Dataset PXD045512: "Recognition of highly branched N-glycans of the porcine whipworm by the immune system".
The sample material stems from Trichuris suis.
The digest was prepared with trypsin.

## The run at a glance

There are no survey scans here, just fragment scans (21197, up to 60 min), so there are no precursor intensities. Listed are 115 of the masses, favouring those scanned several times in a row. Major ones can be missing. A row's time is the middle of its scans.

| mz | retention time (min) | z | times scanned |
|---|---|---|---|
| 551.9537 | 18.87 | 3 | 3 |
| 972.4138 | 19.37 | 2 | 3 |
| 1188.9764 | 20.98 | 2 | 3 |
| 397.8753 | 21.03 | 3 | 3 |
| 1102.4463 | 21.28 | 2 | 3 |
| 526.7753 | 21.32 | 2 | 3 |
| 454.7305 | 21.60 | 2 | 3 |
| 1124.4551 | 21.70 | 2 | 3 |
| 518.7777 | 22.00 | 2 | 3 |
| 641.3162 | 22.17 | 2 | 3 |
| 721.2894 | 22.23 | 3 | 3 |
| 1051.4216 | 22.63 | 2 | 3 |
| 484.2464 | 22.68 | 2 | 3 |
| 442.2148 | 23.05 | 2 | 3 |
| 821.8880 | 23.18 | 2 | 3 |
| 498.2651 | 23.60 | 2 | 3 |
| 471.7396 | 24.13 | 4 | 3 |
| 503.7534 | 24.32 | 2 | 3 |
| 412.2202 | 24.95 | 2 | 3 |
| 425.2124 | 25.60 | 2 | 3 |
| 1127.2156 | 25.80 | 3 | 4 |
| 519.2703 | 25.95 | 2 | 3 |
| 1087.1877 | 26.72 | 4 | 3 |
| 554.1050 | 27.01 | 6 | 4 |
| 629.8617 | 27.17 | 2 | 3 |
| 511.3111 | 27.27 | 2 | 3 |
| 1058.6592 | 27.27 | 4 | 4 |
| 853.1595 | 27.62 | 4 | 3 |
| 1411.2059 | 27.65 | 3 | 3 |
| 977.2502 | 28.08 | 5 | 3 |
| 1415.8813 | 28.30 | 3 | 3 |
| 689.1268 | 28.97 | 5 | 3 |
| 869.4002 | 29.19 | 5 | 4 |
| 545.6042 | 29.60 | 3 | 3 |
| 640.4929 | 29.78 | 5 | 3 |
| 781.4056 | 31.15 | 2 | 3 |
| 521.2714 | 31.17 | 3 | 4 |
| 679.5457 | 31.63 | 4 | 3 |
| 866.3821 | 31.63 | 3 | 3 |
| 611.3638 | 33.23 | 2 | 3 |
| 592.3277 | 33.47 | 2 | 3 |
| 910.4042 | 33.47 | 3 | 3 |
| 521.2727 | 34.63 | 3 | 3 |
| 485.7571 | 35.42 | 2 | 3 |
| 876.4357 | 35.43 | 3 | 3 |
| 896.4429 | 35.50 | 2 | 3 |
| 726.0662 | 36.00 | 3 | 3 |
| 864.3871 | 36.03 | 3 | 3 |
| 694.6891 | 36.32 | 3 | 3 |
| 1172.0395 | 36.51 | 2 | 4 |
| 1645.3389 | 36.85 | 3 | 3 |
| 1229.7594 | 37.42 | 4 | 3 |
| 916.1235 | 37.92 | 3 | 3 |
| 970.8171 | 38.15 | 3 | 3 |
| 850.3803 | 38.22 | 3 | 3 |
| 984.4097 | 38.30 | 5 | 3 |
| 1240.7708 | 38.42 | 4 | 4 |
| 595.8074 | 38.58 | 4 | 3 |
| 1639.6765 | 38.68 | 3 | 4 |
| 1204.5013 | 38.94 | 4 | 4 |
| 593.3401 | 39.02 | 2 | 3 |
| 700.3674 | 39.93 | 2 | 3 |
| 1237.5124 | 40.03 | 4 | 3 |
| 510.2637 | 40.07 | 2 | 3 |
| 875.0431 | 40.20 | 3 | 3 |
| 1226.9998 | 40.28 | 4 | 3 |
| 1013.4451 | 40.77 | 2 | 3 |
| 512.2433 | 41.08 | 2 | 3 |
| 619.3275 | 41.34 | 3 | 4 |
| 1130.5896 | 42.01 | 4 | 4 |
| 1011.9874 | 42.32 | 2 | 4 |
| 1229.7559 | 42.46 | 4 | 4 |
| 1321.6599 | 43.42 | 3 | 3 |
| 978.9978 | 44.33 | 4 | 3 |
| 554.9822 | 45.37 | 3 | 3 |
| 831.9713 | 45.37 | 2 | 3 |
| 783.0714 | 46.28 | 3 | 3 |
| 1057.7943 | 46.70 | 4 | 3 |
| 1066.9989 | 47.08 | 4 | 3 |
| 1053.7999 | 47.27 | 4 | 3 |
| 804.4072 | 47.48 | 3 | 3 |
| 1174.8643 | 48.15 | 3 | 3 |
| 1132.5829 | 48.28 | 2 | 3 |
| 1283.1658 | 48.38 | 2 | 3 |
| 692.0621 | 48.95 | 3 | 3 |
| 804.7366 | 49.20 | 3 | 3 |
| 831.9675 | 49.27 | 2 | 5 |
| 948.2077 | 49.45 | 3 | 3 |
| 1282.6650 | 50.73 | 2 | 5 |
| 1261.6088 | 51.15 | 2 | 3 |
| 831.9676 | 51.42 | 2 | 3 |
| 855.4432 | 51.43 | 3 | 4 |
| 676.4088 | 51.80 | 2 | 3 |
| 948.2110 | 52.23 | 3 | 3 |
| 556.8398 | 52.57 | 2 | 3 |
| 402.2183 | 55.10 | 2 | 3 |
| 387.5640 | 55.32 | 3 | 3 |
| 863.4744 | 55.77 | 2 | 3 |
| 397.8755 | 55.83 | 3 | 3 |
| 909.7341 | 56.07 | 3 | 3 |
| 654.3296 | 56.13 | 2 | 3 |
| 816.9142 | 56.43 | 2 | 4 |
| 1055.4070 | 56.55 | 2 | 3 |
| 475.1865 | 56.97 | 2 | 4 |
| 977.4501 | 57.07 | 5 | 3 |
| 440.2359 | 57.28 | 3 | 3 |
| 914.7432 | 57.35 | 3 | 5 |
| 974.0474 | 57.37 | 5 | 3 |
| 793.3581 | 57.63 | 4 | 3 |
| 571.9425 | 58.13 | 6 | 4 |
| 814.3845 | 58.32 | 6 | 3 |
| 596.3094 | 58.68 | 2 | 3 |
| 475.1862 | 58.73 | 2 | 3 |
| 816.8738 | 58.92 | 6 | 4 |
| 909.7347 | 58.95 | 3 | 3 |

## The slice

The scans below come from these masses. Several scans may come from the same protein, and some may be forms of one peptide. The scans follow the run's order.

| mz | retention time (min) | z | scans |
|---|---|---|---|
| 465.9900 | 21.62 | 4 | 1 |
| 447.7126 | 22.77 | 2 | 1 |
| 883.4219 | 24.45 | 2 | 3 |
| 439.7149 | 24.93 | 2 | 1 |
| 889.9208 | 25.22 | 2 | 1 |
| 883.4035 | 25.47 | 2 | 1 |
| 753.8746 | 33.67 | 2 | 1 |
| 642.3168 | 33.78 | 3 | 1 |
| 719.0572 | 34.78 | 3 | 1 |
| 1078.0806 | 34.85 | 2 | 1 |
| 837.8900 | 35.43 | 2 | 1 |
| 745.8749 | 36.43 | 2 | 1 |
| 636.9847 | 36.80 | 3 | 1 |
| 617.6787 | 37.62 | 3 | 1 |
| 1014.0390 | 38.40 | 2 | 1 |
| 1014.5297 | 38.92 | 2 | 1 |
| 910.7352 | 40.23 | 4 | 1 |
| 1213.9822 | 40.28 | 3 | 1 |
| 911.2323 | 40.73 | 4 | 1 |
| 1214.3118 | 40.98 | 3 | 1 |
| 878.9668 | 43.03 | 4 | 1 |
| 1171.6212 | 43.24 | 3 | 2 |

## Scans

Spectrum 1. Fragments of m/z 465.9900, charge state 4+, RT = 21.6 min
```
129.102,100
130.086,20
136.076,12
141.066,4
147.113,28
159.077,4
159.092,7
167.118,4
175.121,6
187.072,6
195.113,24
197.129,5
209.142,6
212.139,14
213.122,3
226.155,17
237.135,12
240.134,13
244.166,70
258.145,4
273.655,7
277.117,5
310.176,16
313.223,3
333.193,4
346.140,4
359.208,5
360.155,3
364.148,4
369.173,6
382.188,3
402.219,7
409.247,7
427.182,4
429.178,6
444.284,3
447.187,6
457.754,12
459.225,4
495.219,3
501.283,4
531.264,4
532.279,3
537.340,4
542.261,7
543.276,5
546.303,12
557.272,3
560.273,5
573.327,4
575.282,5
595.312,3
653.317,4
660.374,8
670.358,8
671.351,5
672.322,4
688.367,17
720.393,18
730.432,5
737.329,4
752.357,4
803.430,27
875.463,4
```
Possible identities: none found

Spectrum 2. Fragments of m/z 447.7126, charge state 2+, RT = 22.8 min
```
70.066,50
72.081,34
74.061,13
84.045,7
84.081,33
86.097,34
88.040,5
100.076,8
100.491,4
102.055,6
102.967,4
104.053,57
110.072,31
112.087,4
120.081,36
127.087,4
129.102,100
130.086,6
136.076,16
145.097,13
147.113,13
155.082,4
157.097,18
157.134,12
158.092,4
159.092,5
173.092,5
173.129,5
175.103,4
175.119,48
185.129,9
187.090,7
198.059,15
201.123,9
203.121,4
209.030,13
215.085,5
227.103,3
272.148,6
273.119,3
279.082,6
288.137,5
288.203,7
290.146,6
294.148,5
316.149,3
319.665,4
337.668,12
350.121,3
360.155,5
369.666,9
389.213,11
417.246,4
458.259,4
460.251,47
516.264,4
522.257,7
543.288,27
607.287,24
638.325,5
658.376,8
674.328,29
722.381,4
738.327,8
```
Possible identities: {"GVMM[Oxidation]AVDR": "very high, 99%"}
Ion assignments: {"129.102": "a2", "104.053": "imm(M)", "175.119": "y1", "460.251": "y4", "72.081": "imm(V)", "674.328": "y6-CH4SO", "543.288": "y5-CH4SO", "607.287": "y5", "157.097": "b2", "337.668": "y6-CH4SO(2+)", "389.213": "y3", "369.666": "y6(2+)", "738.327": "y6", "290.146": "y2", "279.082": "int MM[Oxidation]", "88.040": "imm(D)", "288.137": "b3", "112.087": "imm(R-NH3)", "158.092": "y1-NH3", "350.121": "int MM[Oxidation]A", "273.119": "y2-NH3"}

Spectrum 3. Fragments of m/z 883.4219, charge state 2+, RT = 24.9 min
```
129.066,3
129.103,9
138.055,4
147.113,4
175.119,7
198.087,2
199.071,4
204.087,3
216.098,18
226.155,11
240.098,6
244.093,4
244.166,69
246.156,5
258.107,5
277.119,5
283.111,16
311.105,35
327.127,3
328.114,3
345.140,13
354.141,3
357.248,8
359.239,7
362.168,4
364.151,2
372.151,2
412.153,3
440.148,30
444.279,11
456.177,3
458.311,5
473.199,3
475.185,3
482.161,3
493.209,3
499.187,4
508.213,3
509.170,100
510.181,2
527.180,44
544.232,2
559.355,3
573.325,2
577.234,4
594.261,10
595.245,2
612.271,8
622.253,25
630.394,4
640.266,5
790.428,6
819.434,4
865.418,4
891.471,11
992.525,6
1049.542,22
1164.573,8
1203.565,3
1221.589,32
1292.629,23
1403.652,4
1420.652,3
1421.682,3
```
Possible identities: {"TNEQAGDGTTC[Carbamidomethyl]ATVLAR via the M+1 peak": "very high, 99%"}
Ion assignments: {"1221.589": "y12", "1292.629": "y13", "1049.542": "y10", "216.098": "b2", "345.140": "b3", "891.471": "y8", "1164.573": "y11", "359.239": "y3", "175.119": "y1", "790.428": "y7", "992.525": "y9", "246.156": "y2", "458.311": "y4", "630.394": "y6", "1403.652": "y14-NH3", "244.093": "int AGD", "199.071": "b2-NH3", "328.114": "b3-NH3", "354.141": "int NEQ-H2O", "559.355": "y5", "1203.565": "y12-H2O", "473.199": "b4", "456.177": "b4-NH3", "327.127": "b3-H2O", "544.232": "b5", "372.151": "int NEQ", "198.087": "b2-H2O"}

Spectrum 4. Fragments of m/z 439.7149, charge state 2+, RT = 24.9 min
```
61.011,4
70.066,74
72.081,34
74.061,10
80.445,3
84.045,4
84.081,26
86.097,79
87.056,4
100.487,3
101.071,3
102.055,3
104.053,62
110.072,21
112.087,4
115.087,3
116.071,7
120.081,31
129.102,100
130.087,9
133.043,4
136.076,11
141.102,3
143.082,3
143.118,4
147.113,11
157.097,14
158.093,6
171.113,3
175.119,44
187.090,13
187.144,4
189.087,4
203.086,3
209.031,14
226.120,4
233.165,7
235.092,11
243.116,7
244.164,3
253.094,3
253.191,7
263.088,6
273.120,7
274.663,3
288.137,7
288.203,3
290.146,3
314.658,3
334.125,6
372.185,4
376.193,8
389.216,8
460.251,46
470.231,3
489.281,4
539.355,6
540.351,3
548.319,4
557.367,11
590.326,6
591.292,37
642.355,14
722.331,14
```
Against scan 2, the neutral mass is about 16.00 Da lighter. Recurring here: scan 2's b2, b3, y1, y2, y3 and y4. Moved by the same mass: scan 2's y5 to 591.292, y6 to 722.331.
Possible identities: {"GVMMAVDR": "very high, 99%"}
Ion assignments: {"129.102": "a2", "104.053": "imm(M)", "460.251": "y4", "175.119": "y1", "591.292": "y5", "72.081": "imm(V)", "157.097": "b2", "722.331": "y6", "235.092": "int MM-CO", "389.216": "y3", "273.120": "y2-NH3", "288.137": "b3", "334.125": "int MMA", "263.088": "int MM", "158.093": "y1-NH3", "143.118": "int AV-CO", "112.087": "imm(R-NH3)", "372.185": "y3-NH3", "203.086": "int MA", "290.146": "y2", "171.113": "int AV"}

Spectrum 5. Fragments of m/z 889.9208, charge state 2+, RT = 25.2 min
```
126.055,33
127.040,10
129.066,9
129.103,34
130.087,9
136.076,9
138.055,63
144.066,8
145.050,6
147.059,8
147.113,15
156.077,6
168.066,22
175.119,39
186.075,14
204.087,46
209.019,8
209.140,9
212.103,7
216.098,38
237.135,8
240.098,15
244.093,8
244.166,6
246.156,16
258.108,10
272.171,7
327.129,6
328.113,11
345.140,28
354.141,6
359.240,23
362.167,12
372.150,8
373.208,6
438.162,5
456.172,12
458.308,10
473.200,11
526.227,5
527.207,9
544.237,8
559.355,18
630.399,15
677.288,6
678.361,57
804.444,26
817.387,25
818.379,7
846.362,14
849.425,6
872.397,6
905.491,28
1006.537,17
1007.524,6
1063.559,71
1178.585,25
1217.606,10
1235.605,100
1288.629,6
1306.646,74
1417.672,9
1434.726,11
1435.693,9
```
Possible identities: {"TNEQAGDGTTC[Propionamide]ATVLAR": "high, 90%"}
Ion assignments: {"1235.605": "y12", "1306.646": "y13", "1063.559": "y10", "175.119": "y1", "216.098": "b2", "905.491": "y8", "345.140": "b3", "804.444": "y7", "1178.585": "y11", "359.240": "y3", "559.355": "y5", "1006.537": "y9", "246.156": "y2", "630.399": "y6", "240.098": "int EQ-H2O", "456.172": "b4-NH3", "473.200": "b4", "328.113": "b3-NH3", "1217.606": "y12-H2O", "458.308": "y4", "258.108": "int EQ", "1417.672": "y14-NH3", "129.066": "int AG", "527.207": "b5-NH3", "544.237": "b5", "372.150": "int NEQ", "244.093": "int NE", "327.129": "b3-H2O", "1288.629": "y13-H2O", "354.141": "int NEQ-H2O", "526.227": "b5-H2O"}

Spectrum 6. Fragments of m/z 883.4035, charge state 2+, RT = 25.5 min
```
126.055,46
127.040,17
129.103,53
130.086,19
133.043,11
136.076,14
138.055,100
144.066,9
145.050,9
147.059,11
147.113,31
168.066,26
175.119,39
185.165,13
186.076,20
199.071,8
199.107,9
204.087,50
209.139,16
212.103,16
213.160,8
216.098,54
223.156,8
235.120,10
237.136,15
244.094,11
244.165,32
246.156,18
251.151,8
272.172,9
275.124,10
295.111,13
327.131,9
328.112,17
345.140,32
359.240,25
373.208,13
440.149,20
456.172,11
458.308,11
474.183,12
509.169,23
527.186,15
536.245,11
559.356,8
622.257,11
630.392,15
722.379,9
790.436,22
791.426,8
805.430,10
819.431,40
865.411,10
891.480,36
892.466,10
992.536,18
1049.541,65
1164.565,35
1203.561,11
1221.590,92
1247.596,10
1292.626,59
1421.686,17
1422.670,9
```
Compared with scan 5, the neutral mass is about 13.03 Da lighter. Shared peaks include that scan's b2, b3, y1, y2, y3, y4, y5 and y6.
Possible identities: {"TNEQ[Deamidated]AGDGTTC[Carbamidomethyl]ATVLAR": "very high, 99%"}
Ion assignments: {"1221.590": "y12", "1049.541": "y10", "1292.626": "y13", "216.098": "b2", "175.119": "y1", "891.480": "y8", "1164.565": "y11", "345.140": "b3", "359.240": "y3", "246.156": "y2", "328.112": "b3-NH3", "630.392": "y6", "185.165": "int VL-CO", "474.183": "b4", "244.094": "int NE", "458.308": "y4", "456.172": "b4-H2O", "133.043": "imm(C(cam))", "327.131": "b3-H2O", "213.160": "int VL", "559.356": "y5", "199.071": "b2-NH3"}

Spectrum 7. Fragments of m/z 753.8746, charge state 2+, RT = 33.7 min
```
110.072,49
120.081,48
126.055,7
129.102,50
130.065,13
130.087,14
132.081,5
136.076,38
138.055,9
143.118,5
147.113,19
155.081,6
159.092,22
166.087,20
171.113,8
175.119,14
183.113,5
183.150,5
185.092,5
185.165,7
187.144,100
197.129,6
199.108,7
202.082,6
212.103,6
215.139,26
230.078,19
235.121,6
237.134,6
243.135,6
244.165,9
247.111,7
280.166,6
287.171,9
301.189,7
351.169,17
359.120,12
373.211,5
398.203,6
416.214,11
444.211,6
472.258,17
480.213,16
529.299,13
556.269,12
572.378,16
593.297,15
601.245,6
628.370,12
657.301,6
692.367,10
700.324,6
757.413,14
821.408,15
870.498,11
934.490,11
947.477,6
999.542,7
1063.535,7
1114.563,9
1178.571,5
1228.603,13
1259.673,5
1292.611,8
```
Possible identities: {"TLNDELEVIEGM[Oxidation]K": "very high, 99%"}
Ion assignments: {"187.144": "a2", "129.102": "y1-H2O", "215.139": "b2", "147.113": "y1", "351.169": "y3", "480.213": "y4", "821.408": "y7", "593.297": "y5", "130.087": "y1-NH3", "757.413": "y7-CH4SO", "1228.603": "y11-CH4SO", "529.299": "y5-CH4SO", "359.120": "int NDE", "628.370": "y6-CH4SO", "416.214": "a4", "870.498": "y8-CH4SO", "934.490": "y8", "692.367": "y6", "287.171": "y3-CH4SO", "1114.563": "y10-CH4SO", "1292.611": "y11", "999.542": "y9-CH4SO", "1063.535": "y9", "301.189": "a3", "197.129": "b2-H2O", "444.211": "b4", "1178.571": "y10"}

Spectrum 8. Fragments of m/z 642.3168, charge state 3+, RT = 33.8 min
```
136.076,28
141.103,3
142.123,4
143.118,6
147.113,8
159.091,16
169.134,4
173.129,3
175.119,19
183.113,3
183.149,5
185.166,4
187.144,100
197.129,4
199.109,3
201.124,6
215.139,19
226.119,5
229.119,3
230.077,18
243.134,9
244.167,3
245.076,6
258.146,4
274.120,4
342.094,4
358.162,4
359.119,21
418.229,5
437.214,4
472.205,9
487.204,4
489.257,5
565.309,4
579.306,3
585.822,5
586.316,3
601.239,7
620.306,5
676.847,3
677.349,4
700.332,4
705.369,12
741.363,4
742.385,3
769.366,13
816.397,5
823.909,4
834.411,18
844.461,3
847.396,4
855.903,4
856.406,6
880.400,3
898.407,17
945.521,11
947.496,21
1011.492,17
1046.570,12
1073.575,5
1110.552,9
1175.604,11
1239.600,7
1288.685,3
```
Compared with scan 7, the neutral mass is about 418.19 Da heavier. Shared peaks include that scan's b2. Moved by the same mass: that scan's y1 to 565.309 (y4 here), y3 to 769.366 (y6 here), y4 to 898.407 (y7 here), y5 to 1011.492 (y8 here), y6 to 1110.552 (y9 here).
Possible identities: {"TLNDELEVIEGM[Oxidation]KFDR": "very high, 99%"}
Ion assignments: {"187.144": "a2", "947.496": "y8-CH4SO", "359.119": "int NDE", "175.119": "y1", "215.139": "b2", "230.077": "int ND", "834.411": "y7-CH4SO", "1011.492": "y8", "898.407": "y7", "769.366": "y6", "705.369": "y6-CH4SO", "1175.604": "y10-CH4SO", "472.205": "int LNDE", "1110.552": "y9", "243.134": "int EL", "1239.600": "y10", "245.076": "int DE", "201.124": "int EV-CO", "856.406": "y14(2+) iso1", "620.306": "y10(2+)", "677.349": "y11(2+) iso1", "487.204": "int DELE", "197.129": "b2-H2O", "855.903": "y14(2+)", "823.909": "y14-CH4SO(2+)", "437.214": "y3", "358.162": "int DEL", "847.396": "y14-NH3(2+)", "565.309": "y4", "741.363": "y12(2+)", "229.119": "int EV", "676.847": "y11(2+)", "1288.685": "y11-CH4SO", "880.400": "y7-H2O"}

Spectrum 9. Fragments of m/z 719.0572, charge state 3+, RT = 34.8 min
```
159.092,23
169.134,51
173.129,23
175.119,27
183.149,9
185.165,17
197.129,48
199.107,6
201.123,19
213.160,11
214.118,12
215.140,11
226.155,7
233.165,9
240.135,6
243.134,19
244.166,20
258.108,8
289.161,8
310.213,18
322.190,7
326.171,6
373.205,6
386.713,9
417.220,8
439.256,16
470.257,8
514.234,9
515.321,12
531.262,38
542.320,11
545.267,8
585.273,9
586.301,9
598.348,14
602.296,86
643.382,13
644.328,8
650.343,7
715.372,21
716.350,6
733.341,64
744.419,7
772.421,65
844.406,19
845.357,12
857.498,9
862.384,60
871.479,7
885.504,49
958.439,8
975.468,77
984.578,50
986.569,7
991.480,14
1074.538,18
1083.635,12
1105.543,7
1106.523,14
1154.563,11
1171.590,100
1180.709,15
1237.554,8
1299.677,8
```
Possible identities: {"KISSVQEIVPVLEMANQNR": "very high, 99%"}
Ion assignments: {"1171.590": "y10", "602.296": "y5", "975.468": "y8", "772.421": "b7", "733.341": "y6", "862.384": "y7", "169.134": "int VP-CO", "984.578": "b9", "885.504": "b8", "197.129": "int VP", "531.262": "y4", "175.119": "y1", "173.129": "int IS-CO", "201.123": "int IS", "243.134": "int EI", "310.213": "int IVP", "1074.538": "y9", "185.165": "int IV-CO", "439.256": "int EIVP", "1180.709": "b11", "643.382": "b6", "845.357": "y7-NH3", "515.321": "b5", "213.160": "int IV", "1154.563": "y10-NH3", "215.140": "int EI-CO", "586.301": "y10(2+)", "585.273": "y5-NH3", "514.234": "y4-NH3", "386.713": "b7(2+)", "417.220": "y3", "958.439": "y8-NH3", "258.108": "int QE", "289.161": "y2", "322.190": "b6(2+)"}

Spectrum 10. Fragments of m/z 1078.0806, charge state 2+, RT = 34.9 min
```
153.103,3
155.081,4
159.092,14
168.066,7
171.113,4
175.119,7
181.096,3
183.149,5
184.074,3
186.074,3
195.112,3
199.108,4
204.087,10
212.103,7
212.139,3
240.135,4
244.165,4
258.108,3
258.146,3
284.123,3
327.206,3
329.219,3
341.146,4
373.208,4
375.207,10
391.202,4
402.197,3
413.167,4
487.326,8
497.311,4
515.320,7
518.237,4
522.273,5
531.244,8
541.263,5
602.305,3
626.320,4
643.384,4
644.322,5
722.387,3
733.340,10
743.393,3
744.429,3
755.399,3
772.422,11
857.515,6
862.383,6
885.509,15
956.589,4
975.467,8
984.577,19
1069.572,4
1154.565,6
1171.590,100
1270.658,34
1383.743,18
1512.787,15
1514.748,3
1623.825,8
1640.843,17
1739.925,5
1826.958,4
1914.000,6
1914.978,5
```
Same neutral mass as scan 9, in a different charge state and at about the same time. Recurring here: that scan's b8, b9, y1, y5, y6, y7, y8 and y10.
Possible identities: {"KISSVQEIVPVLEMANQNR": "very high, 99%"}
Ion assignments: {"1171.590": "y10", "1270.658": "y11", "984.577": "b9", "1383.743": "y12", "1640.843": "y14", "1512.787": "y13", "885.509": "b8", "772.422": "b7", "733.340": "y6", "487.326": "a5", "975.467": "y8", "1623.825": "y14-NH3", "175.119": "y1", "515.320": "b5", "1914.000": "y17", "1154.565": "y10-NH3", "857.515": "a8", "862.383": "y7", "1739.925": "y15", "497.311": "b5-H2O", "643.384": "b6", "1826.958": "y16", "1069.572": "p-NH3(2+)", "402.197": "int SSVQ", "329.219": "b3", "258.108": "int QE", "602.305": "y5", "755.399": "b7-NH3", "744.429": "a7"}

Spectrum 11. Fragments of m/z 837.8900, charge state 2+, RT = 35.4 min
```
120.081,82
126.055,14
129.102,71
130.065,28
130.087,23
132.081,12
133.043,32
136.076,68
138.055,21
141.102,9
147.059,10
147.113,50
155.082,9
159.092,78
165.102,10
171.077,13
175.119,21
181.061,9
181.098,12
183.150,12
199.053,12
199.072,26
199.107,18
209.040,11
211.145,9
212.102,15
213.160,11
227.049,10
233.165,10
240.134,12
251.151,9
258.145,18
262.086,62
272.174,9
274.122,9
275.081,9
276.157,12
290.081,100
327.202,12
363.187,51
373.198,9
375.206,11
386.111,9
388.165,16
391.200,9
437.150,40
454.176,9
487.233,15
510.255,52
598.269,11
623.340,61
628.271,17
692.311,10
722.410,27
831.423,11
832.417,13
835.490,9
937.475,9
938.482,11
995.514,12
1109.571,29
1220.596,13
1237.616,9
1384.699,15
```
Possible identities: {"C[Carbamidomethyl]EFQNC[Carbamidomethyl]LVLFSEK via the M+1 peak": "very high, 99%"}
Ion assignments: {"290.081": "b2", "120.081": "imm(F)", "129.102": "y1-H2O", "262.086": "a2", "623.340": "y5", "510.255": "y4", "363.187": "y3", "147.113": "y1", "437.150": "b3", "133.043": "a1", "1109.571": "y9", "722.410": "y6", "130.087": "y1-NH3", "258.145": "y2-H2O", "388.165": "int NC[Carbamidomethyl]L", "487.233": "int NC[Carbamidomethyl]LV", "1384.699": "y11", "1220.596": "y10-NH3", "995.514": "y8", "276.157": "y2", "213.160": "int LV", "275.081": "int NC[Carbamidomethyl]", "1237.616": "y10", "274.122": "int C[Carbamidomethyl]L", "835.490": "y7"}

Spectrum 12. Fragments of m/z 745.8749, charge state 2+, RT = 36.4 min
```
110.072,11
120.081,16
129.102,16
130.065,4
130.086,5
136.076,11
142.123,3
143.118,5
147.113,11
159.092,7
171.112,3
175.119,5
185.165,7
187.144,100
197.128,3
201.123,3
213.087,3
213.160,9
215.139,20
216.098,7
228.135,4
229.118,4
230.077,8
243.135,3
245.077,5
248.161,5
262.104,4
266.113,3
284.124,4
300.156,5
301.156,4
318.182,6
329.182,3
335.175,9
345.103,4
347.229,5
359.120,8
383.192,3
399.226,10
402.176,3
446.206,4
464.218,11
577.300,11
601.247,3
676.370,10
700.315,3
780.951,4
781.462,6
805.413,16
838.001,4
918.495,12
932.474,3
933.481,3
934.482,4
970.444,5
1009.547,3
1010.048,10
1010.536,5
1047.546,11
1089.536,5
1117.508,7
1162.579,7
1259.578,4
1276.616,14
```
Compared with scan 7, the neutral mass is about 16.00 Da lighter. The peaks in common include that scan's b2 and y1. Shifted by that mass: scan 7's y3 to 335.175, y4 to 464.218, y5 to 577.300, y6 to 676.370, y7 to 805.413.
Possible identities: {"TLNDELEVIEGMK": "very high, 99%"}
Ion assignments: {"187.144": "a2", "215.139": "b2", "805.413": "y7", "129.102": "y1-H2O", "1276.616": "y11", "918.495": "y8", "577.300": "y5", "1047.546": "y9", "147.113": "y1", "464.218": "y4", "676.370": "y6", "399.226": "int VIEG", "213.160": "int VI", "335.175": "y3", "230.077": "int ND", "359.120": "int NDE", "185.165": "int VI-CO", "245.077": "int DE", "300.156": "int IEG", "130.086": "y1-NH3", "229.118": "int EV", "228.135": "int LN", "1259.578": "y11-NH3", "446.206": "y4-H2O", "329.182": "b3", "201.123": "int EV-CO", "243.135": "int EL", "197.128": "b2-H2O"}

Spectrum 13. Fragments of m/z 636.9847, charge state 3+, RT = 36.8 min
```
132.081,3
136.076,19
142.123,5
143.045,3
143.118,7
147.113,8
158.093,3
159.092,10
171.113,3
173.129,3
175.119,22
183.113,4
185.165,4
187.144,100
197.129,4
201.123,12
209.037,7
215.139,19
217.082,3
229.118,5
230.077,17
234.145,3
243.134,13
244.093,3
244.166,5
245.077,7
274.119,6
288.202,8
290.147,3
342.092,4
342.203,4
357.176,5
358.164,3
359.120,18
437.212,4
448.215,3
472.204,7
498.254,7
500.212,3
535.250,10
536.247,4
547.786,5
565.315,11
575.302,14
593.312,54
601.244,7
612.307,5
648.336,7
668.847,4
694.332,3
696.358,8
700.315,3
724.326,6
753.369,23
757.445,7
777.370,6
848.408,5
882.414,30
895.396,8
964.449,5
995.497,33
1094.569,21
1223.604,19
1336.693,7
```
Relative to scan 8, this peptide measures about 16.00 Da lighter. Shared peaks include that scan's b2, y1, y3 and y4. Moved by the same mass: scan 8's y6 to 753.369, y7 to 882.414, y8 to 995.497, y9 to 1094.569, y10 to 1223.604.
Possible identities: {"TLNDELEVIEGMKFDR": "very high, 99%"}
Ion assignments: {"187.144": "a2", "995.497": "y8", "882.414": "y7", "753.369": "y6", "175.119": "y1", "1094.569": "y9", "1223.604": "y10", "215.139": "b2", "359.120": "int NDE", "230.077": "int ND", "243.134": "int EL", "201.123": "int EV-CO", "565.315": "y4", "696.358": "y5", "498.254": "y8(2+)", "245.077": "int DE", "1336.693": "y11", "472.204": "int LNDE", "229.118": "int EV", "547.786": "y9(2+)", "612.307": "y10(2+)", "668.847": "y11(2+)", "197.129": "b2-H2O", "437.212": "y3", "342.203": "int LEV", "358.164": "int DEL", "158.093": "y1-NH3", "290.147": "y2", "217.082": "int DE-CO"}

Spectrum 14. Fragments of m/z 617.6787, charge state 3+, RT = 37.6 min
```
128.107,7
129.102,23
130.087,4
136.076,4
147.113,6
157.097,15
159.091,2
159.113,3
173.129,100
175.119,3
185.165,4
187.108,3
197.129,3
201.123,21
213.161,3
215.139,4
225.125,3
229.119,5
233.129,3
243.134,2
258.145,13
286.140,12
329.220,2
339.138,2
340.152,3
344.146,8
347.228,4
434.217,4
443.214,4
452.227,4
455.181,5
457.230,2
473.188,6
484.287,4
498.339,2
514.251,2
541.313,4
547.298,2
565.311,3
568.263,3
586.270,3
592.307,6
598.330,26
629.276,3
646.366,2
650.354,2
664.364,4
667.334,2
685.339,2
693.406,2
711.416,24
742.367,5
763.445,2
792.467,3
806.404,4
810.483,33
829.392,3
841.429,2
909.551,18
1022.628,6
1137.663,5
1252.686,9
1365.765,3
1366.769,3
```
Possible identities: unassigned

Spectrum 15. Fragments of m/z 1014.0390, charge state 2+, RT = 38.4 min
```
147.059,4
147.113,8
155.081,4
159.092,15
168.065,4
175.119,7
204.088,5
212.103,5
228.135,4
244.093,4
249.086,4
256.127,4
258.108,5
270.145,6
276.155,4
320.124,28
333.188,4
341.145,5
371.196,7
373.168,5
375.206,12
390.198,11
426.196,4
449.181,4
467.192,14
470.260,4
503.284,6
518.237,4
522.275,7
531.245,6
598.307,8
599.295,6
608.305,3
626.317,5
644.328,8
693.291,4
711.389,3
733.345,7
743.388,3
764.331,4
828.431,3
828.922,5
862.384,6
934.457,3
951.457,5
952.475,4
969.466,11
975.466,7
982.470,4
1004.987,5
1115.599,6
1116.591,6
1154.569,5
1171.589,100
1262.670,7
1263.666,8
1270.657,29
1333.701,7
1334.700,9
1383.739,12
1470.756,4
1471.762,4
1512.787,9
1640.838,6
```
Compared with scan 10, the neutral mass is about 128.08 Da lighter. Recurring here: scan 10's y6, y7, y8, y10, y11, y12, y13 and y14. Shifted by that mass: scan 10's b7 to 644.328 (b6 here).
Possible identities: {"ISSVQEIVPVLEMANQNR": "high, 90%"}
Ion assignments: {"1171.589": "y10", "1270.657": "y11", "1383.739": "y12", "1512.787": "y13", "644.328": "b6", "733.345": "y6", "371.196": "int QEI", "975.466": "y8", "175.119": "y1", "270.145": "b3-H2O", "1640.838": "y14", "862.384": "y7", "626.317": "b6-H2O", "1154.569": "y10-NH3", "470.260": "int VQEI"}

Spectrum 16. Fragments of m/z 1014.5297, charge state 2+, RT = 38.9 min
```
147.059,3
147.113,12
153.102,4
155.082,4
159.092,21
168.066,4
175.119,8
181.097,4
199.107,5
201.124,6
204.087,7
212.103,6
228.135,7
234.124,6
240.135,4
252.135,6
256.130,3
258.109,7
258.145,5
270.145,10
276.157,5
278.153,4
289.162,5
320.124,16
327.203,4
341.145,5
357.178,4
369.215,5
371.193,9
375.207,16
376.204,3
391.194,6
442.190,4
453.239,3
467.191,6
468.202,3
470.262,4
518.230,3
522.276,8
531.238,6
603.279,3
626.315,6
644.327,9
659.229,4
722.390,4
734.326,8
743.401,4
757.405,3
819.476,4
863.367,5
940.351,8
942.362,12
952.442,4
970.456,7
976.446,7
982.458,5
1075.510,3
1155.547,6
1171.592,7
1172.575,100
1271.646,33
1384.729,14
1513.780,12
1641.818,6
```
Relative to scan 15, the neutral mass is about 0.98 Da heavier. The peaks in common include scan 15's b6 and y1. Shifted by that mass: scan 15's y6 to 734.326, y7 to 863.367, y8 to 976.446, y10 to 1172.575, y11 to 1271.646.
Possible identities: {"ISSVQEIVPVLEMANQ[Deamidated]NR": "moderate, 75%", "ISSVQEIVPVLEMAN[Deamidated]QNR": "very low, 20%"}
The peaks do not settle the modification site.
Ion assignments under the best match: {"1172.575": "y10", "1271.646": "y11", "1384.729": "y12", "1513.780": "y13", "270.145": "b3-H2O", "644.327": "b6", "371.193": "int QEI", "734.326": "y6", "175.119": "y1", "228.135": "int VQ", "258.109": "int QE", "976.446": "y8", "201.124": "b2", "626.315": "b6-H2O", "1155.547": "y10-NH3", "1641.818": "y14", "863.367": "y7", "289.162": "y2", "369.215": "b4-H2O", "470.262": "int VQEI", "357.178": "int VQE", "603.279": "y5", "757.405": "b7"}

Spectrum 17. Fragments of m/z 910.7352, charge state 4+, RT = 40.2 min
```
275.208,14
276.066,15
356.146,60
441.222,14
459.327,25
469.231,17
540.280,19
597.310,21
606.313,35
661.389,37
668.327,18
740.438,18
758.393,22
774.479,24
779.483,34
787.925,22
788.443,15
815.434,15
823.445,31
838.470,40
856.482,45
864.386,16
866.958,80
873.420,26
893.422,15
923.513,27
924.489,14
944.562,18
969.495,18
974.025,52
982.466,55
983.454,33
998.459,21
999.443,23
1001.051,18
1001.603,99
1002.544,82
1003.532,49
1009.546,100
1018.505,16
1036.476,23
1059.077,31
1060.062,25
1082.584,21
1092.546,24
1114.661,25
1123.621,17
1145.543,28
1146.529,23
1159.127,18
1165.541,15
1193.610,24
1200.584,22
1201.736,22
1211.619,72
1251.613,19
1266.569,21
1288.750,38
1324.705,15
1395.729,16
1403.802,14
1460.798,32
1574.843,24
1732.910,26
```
Possible identities: {"EISKPVTTPEEIAQVATISANGDSSIGGLISDALKK": "very high, 99%"}
Ion assignments: {"1009.546": "y21(2+)", "1001.603": "y10", "866.958": "y18(2+)", "1211.619": "b11", "356.146": "int PEE", "974.025": "y20(2+)", "856.482": "b8", "838.470": "b8-H2O", "1288.750": "y13", "661.389": "y6", "606.313": "b11(2+)", "1460.798": "y15", "823.445": "y17(2+)", "1059.077": "y22(2+)", "1732.910": "y18", "459.327": "y4", "1574.843": "y16", "1193.610": "b11-H2O", "774.479": "y7", "787.925": "y16(2+)", "1082.584": "b10", "597.310": "b11-H2O(2+)", "668.327": "int PEEIAQ", "469.231": "int PEEI", "1395.729": "b13", "1324.705": "b12", "275.208": "y2"}

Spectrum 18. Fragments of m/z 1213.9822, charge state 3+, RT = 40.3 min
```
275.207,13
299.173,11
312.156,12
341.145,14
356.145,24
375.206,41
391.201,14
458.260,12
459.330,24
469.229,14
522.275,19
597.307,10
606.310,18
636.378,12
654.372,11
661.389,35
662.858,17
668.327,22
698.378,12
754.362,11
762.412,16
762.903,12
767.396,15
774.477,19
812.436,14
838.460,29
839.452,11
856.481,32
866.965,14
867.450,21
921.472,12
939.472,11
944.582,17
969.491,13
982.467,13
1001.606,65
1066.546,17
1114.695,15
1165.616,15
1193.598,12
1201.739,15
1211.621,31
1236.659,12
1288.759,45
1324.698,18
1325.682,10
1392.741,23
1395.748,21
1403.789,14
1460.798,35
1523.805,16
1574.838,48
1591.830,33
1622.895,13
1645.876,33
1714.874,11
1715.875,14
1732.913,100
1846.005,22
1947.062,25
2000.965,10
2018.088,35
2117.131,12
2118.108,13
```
The same neutral mass as scan 17, at another charge and at about the same time. Shared peaks include that scan's y6, y7, y10, y13, y15, y16, y18 and y18(2+).
Possible identities: {"EISKPVTTPEEIAQVATISANGDSSIGGLISDALKK": "very high, 99%"}
Ion assignments: {"1732.913": "y18", "1001.606": "y10", "1574.838": "y16", "1288.759": "y13", "661.389": "y6", "1460.798": "y15", "2018.088": "y21", "1645.876": "y17", "1591.830": "y32(2+)", "856.481": "b8", "1211.621": "b11", "838.460": "b8-H2O", "1947.062": "y20", "459.330": "y4", "356.145": "int PEE", "1392.741": "y28(2+)", "1846.005": "y19", "668.327": "int PEEIAQ", "1395.748": "b13", "774.477": "y7", "1324.698": "b12", "606.310": "b11(2+)", "944.582": "y9", "662.858": "b12(2+)", "1523.805": "b14", "762.412": "b14(2+)", "1114.695": "y11", "1201.739": "y12", "866.965": "y18(2+)", "1715.875": "y18-NH3", "469.229": "int PEEI", "1403.789": "y14", "275.207": "y2", "1622.895": "b15", "312.156": "b3-H2O", "458.260": "b4", "698.378": "b13(2+)", "636.378": "b6-H2O", "1193.598": "b11-H2O", "2117.131": "y22", "1714.874": "y18-H2O", "654.372": "b6", "839.452": "b8-NH3", "299.173": "int AQV", "597.307": "b11-H2O(2+)"}

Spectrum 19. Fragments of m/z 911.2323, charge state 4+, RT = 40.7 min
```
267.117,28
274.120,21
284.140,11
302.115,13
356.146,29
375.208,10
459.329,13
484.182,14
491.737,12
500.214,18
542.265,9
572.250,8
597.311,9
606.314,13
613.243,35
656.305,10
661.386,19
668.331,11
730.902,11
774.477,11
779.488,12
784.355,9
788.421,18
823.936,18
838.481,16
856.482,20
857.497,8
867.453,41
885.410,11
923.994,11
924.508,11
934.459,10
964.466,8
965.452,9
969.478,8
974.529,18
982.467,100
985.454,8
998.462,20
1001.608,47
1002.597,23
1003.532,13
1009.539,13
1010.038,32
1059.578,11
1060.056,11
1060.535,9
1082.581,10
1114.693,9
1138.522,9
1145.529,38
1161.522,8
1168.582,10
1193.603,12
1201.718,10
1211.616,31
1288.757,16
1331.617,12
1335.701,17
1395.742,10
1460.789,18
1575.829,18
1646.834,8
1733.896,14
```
Possible identities: {"EISKPVTTPEEIAQVATISAN[Deamidated]GDSSIGGLISDALKK via the M+1 peak": "high, 90%"}
Ion assignments: {"1001.608": "y10", "867.453": "y18(2+)", "1010.038": "y21(2+)", "1211.616": "b11", "356.146": "int PEE", "856.482": "b8", "661.386": "y6", "1575.829": "y16", "974.529": "y20(2+)", "788.421": "y16(2+)", "1460.789": "y15", "823.936": "y17(2+)", "1335.701": "y27-H2O(2+)", "838.481": "b8-H2O", "1288.757": "y13", "1733.896": "y18", "459.329": "y4", "606.314": "b11(2+)", "1193.603": "b11-H2O", "923.994": "y19(2+)", "668.331": "int PEEIAQ", "730.902": "y15(2+)", "1059.578": "y22(2+)", "774.477": "y7", "1395.742": "b13", "1168.582": "b23-NH3(2+)", "1082.581": "b10", "1201.718": "y12", "1114.693": "y11", "597.311": "b11-H2O(2+)"}

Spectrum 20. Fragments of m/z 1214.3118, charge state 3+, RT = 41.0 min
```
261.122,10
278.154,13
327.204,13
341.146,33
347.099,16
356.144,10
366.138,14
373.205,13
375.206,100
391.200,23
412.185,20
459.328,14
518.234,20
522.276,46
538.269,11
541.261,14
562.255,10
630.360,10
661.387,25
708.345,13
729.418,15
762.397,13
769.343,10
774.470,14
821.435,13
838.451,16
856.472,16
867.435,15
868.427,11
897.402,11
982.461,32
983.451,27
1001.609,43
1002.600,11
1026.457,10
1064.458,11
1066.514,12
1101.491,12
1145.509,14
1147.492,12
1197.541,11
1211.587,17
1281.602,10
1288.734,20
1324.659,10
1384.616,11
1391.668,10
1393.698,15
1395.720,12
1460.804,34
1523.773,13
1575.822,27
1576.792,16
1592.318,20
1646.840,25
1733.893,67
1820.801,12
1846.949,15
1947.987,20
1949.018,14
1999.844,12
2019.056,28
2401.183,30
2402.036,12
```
Against scan 18, this peptide measures about 0.99 Da heavier. Shared peaks include scan 18's b14, b14(2+), y4, y6, y7, y10, y13 and y15. Shifted by that mass, divided by the ion's charge: that scan's y16 to 1575.822, y17 to 1646.840, y18 to 1733.893, y21 to 2019.056, y32(2+) to 1592.318.
Possible identities: {"EISKPVTTPEEIAQVATISAN[Deamidated]GDSSIGGLISDALKK": "high, 90%"}
Ion assignments: {"1733.893": "y18", "1001.609": "y10", "1460.804": "y15", "2019.056": "y21", "1575.822": "y16", "661.387": "y6", "1646.840": "y17", "1947.987": "y20", "1288.734": "y13", "1592.318": "y32(2+)", "1211.587": "b24-H2O(2+)", "838.451": "b8-H2O", "856.472": "b8", "867.435": "y18(2+)", "1846.949": "y19", "459.328": "y4", "774.470": "y7", "278.154": "b5(2+)", "762.397": "b14(2+)", "373.205": "int ATIS", "1523.773": "b14", "1395.720": "b13", "356.144": "int PEE"}

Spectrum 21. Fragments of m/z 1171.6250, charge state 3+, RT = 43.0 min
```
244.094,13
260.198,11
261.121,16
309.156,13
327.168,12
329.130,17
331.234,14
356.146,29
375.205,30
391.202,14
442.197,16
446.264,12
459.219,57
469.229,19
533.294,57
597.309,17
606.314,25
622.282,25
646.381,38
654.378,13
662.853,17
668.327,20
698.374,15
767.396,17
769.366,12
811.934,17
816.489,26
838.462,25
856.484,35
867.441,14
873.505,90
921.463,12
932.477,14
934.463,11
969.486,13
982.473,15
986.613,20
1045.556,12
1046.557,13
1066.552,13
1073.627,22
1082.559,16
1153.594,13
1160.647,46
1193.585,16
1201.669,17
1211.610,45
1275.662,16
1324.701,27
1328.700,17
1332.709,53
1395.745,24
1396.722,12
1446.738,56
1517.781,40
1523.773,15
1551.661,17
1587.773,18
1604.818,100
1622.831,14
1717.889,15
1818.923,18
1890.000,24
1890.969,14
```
Possible identities: {"EISKPVTTPEEIAQVATISANGDSSIGGLISDALK via the M+1 peak": "very high, 98%"}
Ion assignments: {"1604.818": "y17", "873.505": "y9", "533.294": "y5", "1446.738": "y15", "1332.709": "y14", "1160.647": "y12", "1211.610": "b11", "1517.781": "y16", "646.381": "y6", "856.484": "b8", "356.146": "int PEE", "1324.701": "b12", "816.489": "y8", "838.462": "b8-H2O", "606.314": "b11(2+)", "1395.745": "b13", "1890.000": "y20", "1073.627": "y11", "668.327": "int PEEIAQ", "469.229": "int PEEI", "1818.923": "y19", "1587.773": "y17-NH3", "1328.700": "y27(2+)", "662.853": "b12(2+)", "811.934": "b15(2+)", "597.309": "b11-H2O(2+)", "1275.662": "y13", "1082.559": "b10", "1193.585": "b11-H2O", "1717.889": "y18", "1523.773": "b14", "698.374": "b13(2+)", "1890.969": "b18-NH3", "331.234": "y3", "654.378": "b6", "446.264": "y4", "260.198": "y2"}

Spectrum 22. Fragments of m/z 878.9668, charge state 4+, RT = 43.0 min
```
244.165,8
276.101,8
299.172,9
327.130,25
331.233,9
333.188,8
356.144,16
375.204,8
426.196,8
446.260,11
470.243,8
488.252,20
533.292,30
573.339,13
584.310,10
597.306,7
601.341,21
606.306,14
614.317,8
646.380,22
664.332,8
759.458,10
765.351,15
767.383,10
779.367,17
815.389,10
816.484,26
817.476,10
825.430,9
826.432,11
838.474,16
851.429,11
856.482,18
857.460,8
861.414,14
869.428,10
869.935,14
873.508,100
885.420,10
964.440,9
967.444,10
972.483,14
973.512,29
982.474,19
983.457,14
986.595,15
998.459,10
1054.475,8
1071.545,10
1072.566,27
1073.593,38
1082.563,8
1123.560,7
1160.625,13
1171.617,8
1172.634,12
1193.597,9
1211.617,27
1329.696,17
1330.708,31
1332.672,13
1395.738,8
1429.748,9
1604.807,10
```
Possible identities: {"EISKPVTTPEEIAQVATISANGDSSIGGLISDALK via the M+1 peak": "moderate, 80%", "EISKPVTTPEEIAQVATISAN[Deamidated]GDSSIGGLISDALK": "very low, 10%"}
The extra dalton could be deamidation or an isotope peak.
Ion assignments under the best match: {"873.508": "y9", "533.292": "y5", "1211.617": "b11", "816.484": "y8", "646.380": "y6", "856.482": "b8", "838.474": "b8-H2O", "356.144": "int PEE", "986.595": "y10", "606.306": "b11(2+)", "446.260": "y4", "759.458": "y7", "1604.807": "y17", "1429.748": "y29(2+)", "331.233": "y3", "1193.597": "b11-H2O", "299.172": "int AQV", "1395.738": "b13", "1082.563": "b10", "597.306": "b11-H2O(2+)"}

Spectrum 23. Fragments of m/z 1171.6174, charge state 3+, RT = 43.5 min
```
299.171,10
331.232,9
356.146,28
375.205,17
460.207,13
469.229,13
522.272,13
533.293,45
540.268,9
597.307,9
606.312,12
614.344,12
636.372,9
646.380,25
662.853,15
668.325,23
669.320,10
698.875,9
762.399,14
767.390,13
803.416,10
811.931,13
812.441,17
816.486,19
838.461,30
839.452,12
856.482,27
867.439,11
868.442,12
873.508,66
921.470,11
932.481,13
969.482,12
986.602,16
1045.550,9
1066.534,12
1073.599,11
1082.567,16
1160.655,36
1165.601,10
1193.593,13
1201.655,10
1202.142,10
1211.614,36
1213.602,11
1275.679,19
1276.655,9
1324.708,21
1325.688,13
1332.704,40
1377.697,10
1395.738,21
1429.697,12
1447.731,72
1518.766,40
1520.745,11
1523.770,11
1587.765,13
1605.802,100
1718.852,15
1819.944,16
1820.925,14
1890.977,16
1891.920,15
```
Against scan 20, this peptide measures about 128.08 Da lighter. Recurring here: that scan's b8, b13, b14 and b14(2+). Moved by the same mass: that scan's y6 to 533.293 (y5 here), y7 to 646.380 (y6 here), y10 to 873.508 (y9 here), y13 to 1160.655 (y12 here), y15 to 1332.704 (y14 here).
Possible identities: {"EISKPVTTPEEIAQVATISAN[Deamidated]GDSSIGGLISDALK": "very high, 99%"}
Ion assignments: {"1605.802": "y17", "1447.731": "y15", "873.508": "y9", "533.293": "y5", "1332.704": "y14", "1518.766": "y16", "1211.614": "b11", "1160.655": "y12", "838.461": "b8-H2O", "356.146": "int PEE", "856.482": "b8", "646.380": "y6", "668.325": "int PEEIAQ", "1395.738": "b13", "1324.708": "b12", "1275.679": "y13", "816.486": "y8", "1819.944": "y19", "1082.567": "b10", "986.602": "y10", "1890.977": "y20", "1718.852": "y18", "662.853": "b12(2+)", "762.399": "b14(2+)", "1587.765": "y17-H2O", "469.229": "int PEEI", "1193.593": "b11-H2O", "811.931": "b15(2+)", "1429.697": "y15-H2O", "606.312": "b11(2+)", "839.452": "b8-NH3", "1073.599": "y11", "1523.770": "b14", "1377.697": "b28(2+)", "299.171": "int AQV", "803.416": "y17(2+)", "1165.601": "p-H2O(3+)", "597.307": "b11-H2O(2+)", "331.232": "y3", "636.372": "b6-H2O", "540.268": "int PEEIA"}

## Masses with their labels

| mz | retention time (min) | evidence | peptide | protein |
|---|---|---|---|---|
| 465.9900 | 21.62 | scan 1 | not assigned | - |
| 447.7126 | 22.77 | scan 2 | GVMM[Oxidation]AVDR | Heat shock protein 60 (A0A085NJ31) |
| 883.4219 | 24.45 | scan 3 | TNEQAGDGTTC[Carbamidomethyl]ATVLAR via the M+1 peak | Heat shock protein 60 (A0A085NJ31) |
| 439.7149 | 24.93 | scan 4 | GVMMAVDR | Heat shock protein 60 (A0A085NJ31) |
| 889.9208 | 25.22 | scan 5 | TNEQAGDGTTC[Propionamide]ATVLAR | Heat shock protein 60 (A0A085NJ31) |
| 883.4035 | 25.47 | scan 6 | TNEQ[Deamidated]AGDGTTC[Carbamidomethyl]ATVLAR | Heat shock protein 60 (A0A085NJ31) |
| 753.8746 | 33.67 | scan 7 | TLNDELEVIEGM[Oxidation]K | Heat shock protein 60 (A0A085NJ31) |
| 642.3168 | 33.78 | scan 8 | TLNDELEVIEGM[Oxidation]KFDR | Heat shock protein 60 (A0A085NJ31) |
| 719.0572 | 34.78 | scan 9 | KISSVQEIVPVLEMANQNR | Heat shock protein 60 (A0A085NJ31) |
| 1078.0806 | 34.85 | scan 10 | KISSVQEIVPVLEMANQNR | Heat shock protein 60 (A0A085NJ31) |
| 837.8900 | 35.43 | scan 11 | C[Carbamidomethyl]EFQNC[Carbamidomethyl]LVLFSEK via the M+1 peak | Heat shock protein 60 (A0A085NJ31) |
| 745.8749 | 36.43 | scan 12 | TLNDELEVIEGMK | Heat shock protein 60 (A0A085NJ31) |
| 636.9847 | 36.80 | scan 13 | TLNDELEVIEGMKFDR | Heat shock protein 60 (A0A085NJ31) |
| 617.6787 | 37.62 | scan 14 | not assigned | - |
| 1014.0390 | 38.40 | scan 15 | ISSVQEIVPVLEMANQNR | Heat shock protein 60 (A0A085NJ31) |
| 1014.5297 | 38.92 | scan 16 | ISSVQEIVPVLEMANQ[Deamidated]NR (site uncertain) | Heat shock protein 60 (A0A085NJ31) |
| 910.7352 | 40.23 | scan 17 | EISKPVTTPEEIAQVATISANGDSSIGGLISDALKK | Heat shock protein 60 (A0A085NJ31) |
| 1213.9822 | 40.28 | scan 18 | EISKPVTTPEEIAQVATISANGDSSIGGLISDALKK | Heat shock protein 60 (A0A085NJ31) |
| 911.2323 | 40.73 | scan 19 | EISKPVTTPEEIAQVATISAN[Deamidated]GDSSIGGLISDALKK via the M+1 peak | Heat shock protein 60 (A0A085NJ31) |
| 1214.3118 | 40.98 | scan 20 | EISKPVTTPEEIAQVATISAN[Deamidated]GDSSIGGLISDALKK | Heat shock protein 60 (A0A085NJ31) |
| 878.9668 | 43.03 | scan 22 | EISKPVTTPEEIAQVATISANGDSSIGGLISDALK via the M+1 peak (uncertain) | Heat shock protein 60 (A0A085NJ31) |
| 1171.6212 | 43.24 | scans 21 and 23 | EISKPVTTPEEIAQVATISAN[Deamidated]GDSSIGGLISDALK | Heat shock protein 60 (A0A085NJ31) |

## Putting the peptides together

- Scans 2, 3, 4, 5, 6, 7, 8, 9, 10, 11, 12, 13, 15, 16, 17, 18, 19, 20, 21, 22 and 23: 9 peptides of Heat shock protein 60 (M514_07906, A0A085NJ31). These scans cover residues 146-162, 184-191, 198-233, 247-262 and 278-309 of its 620 residues.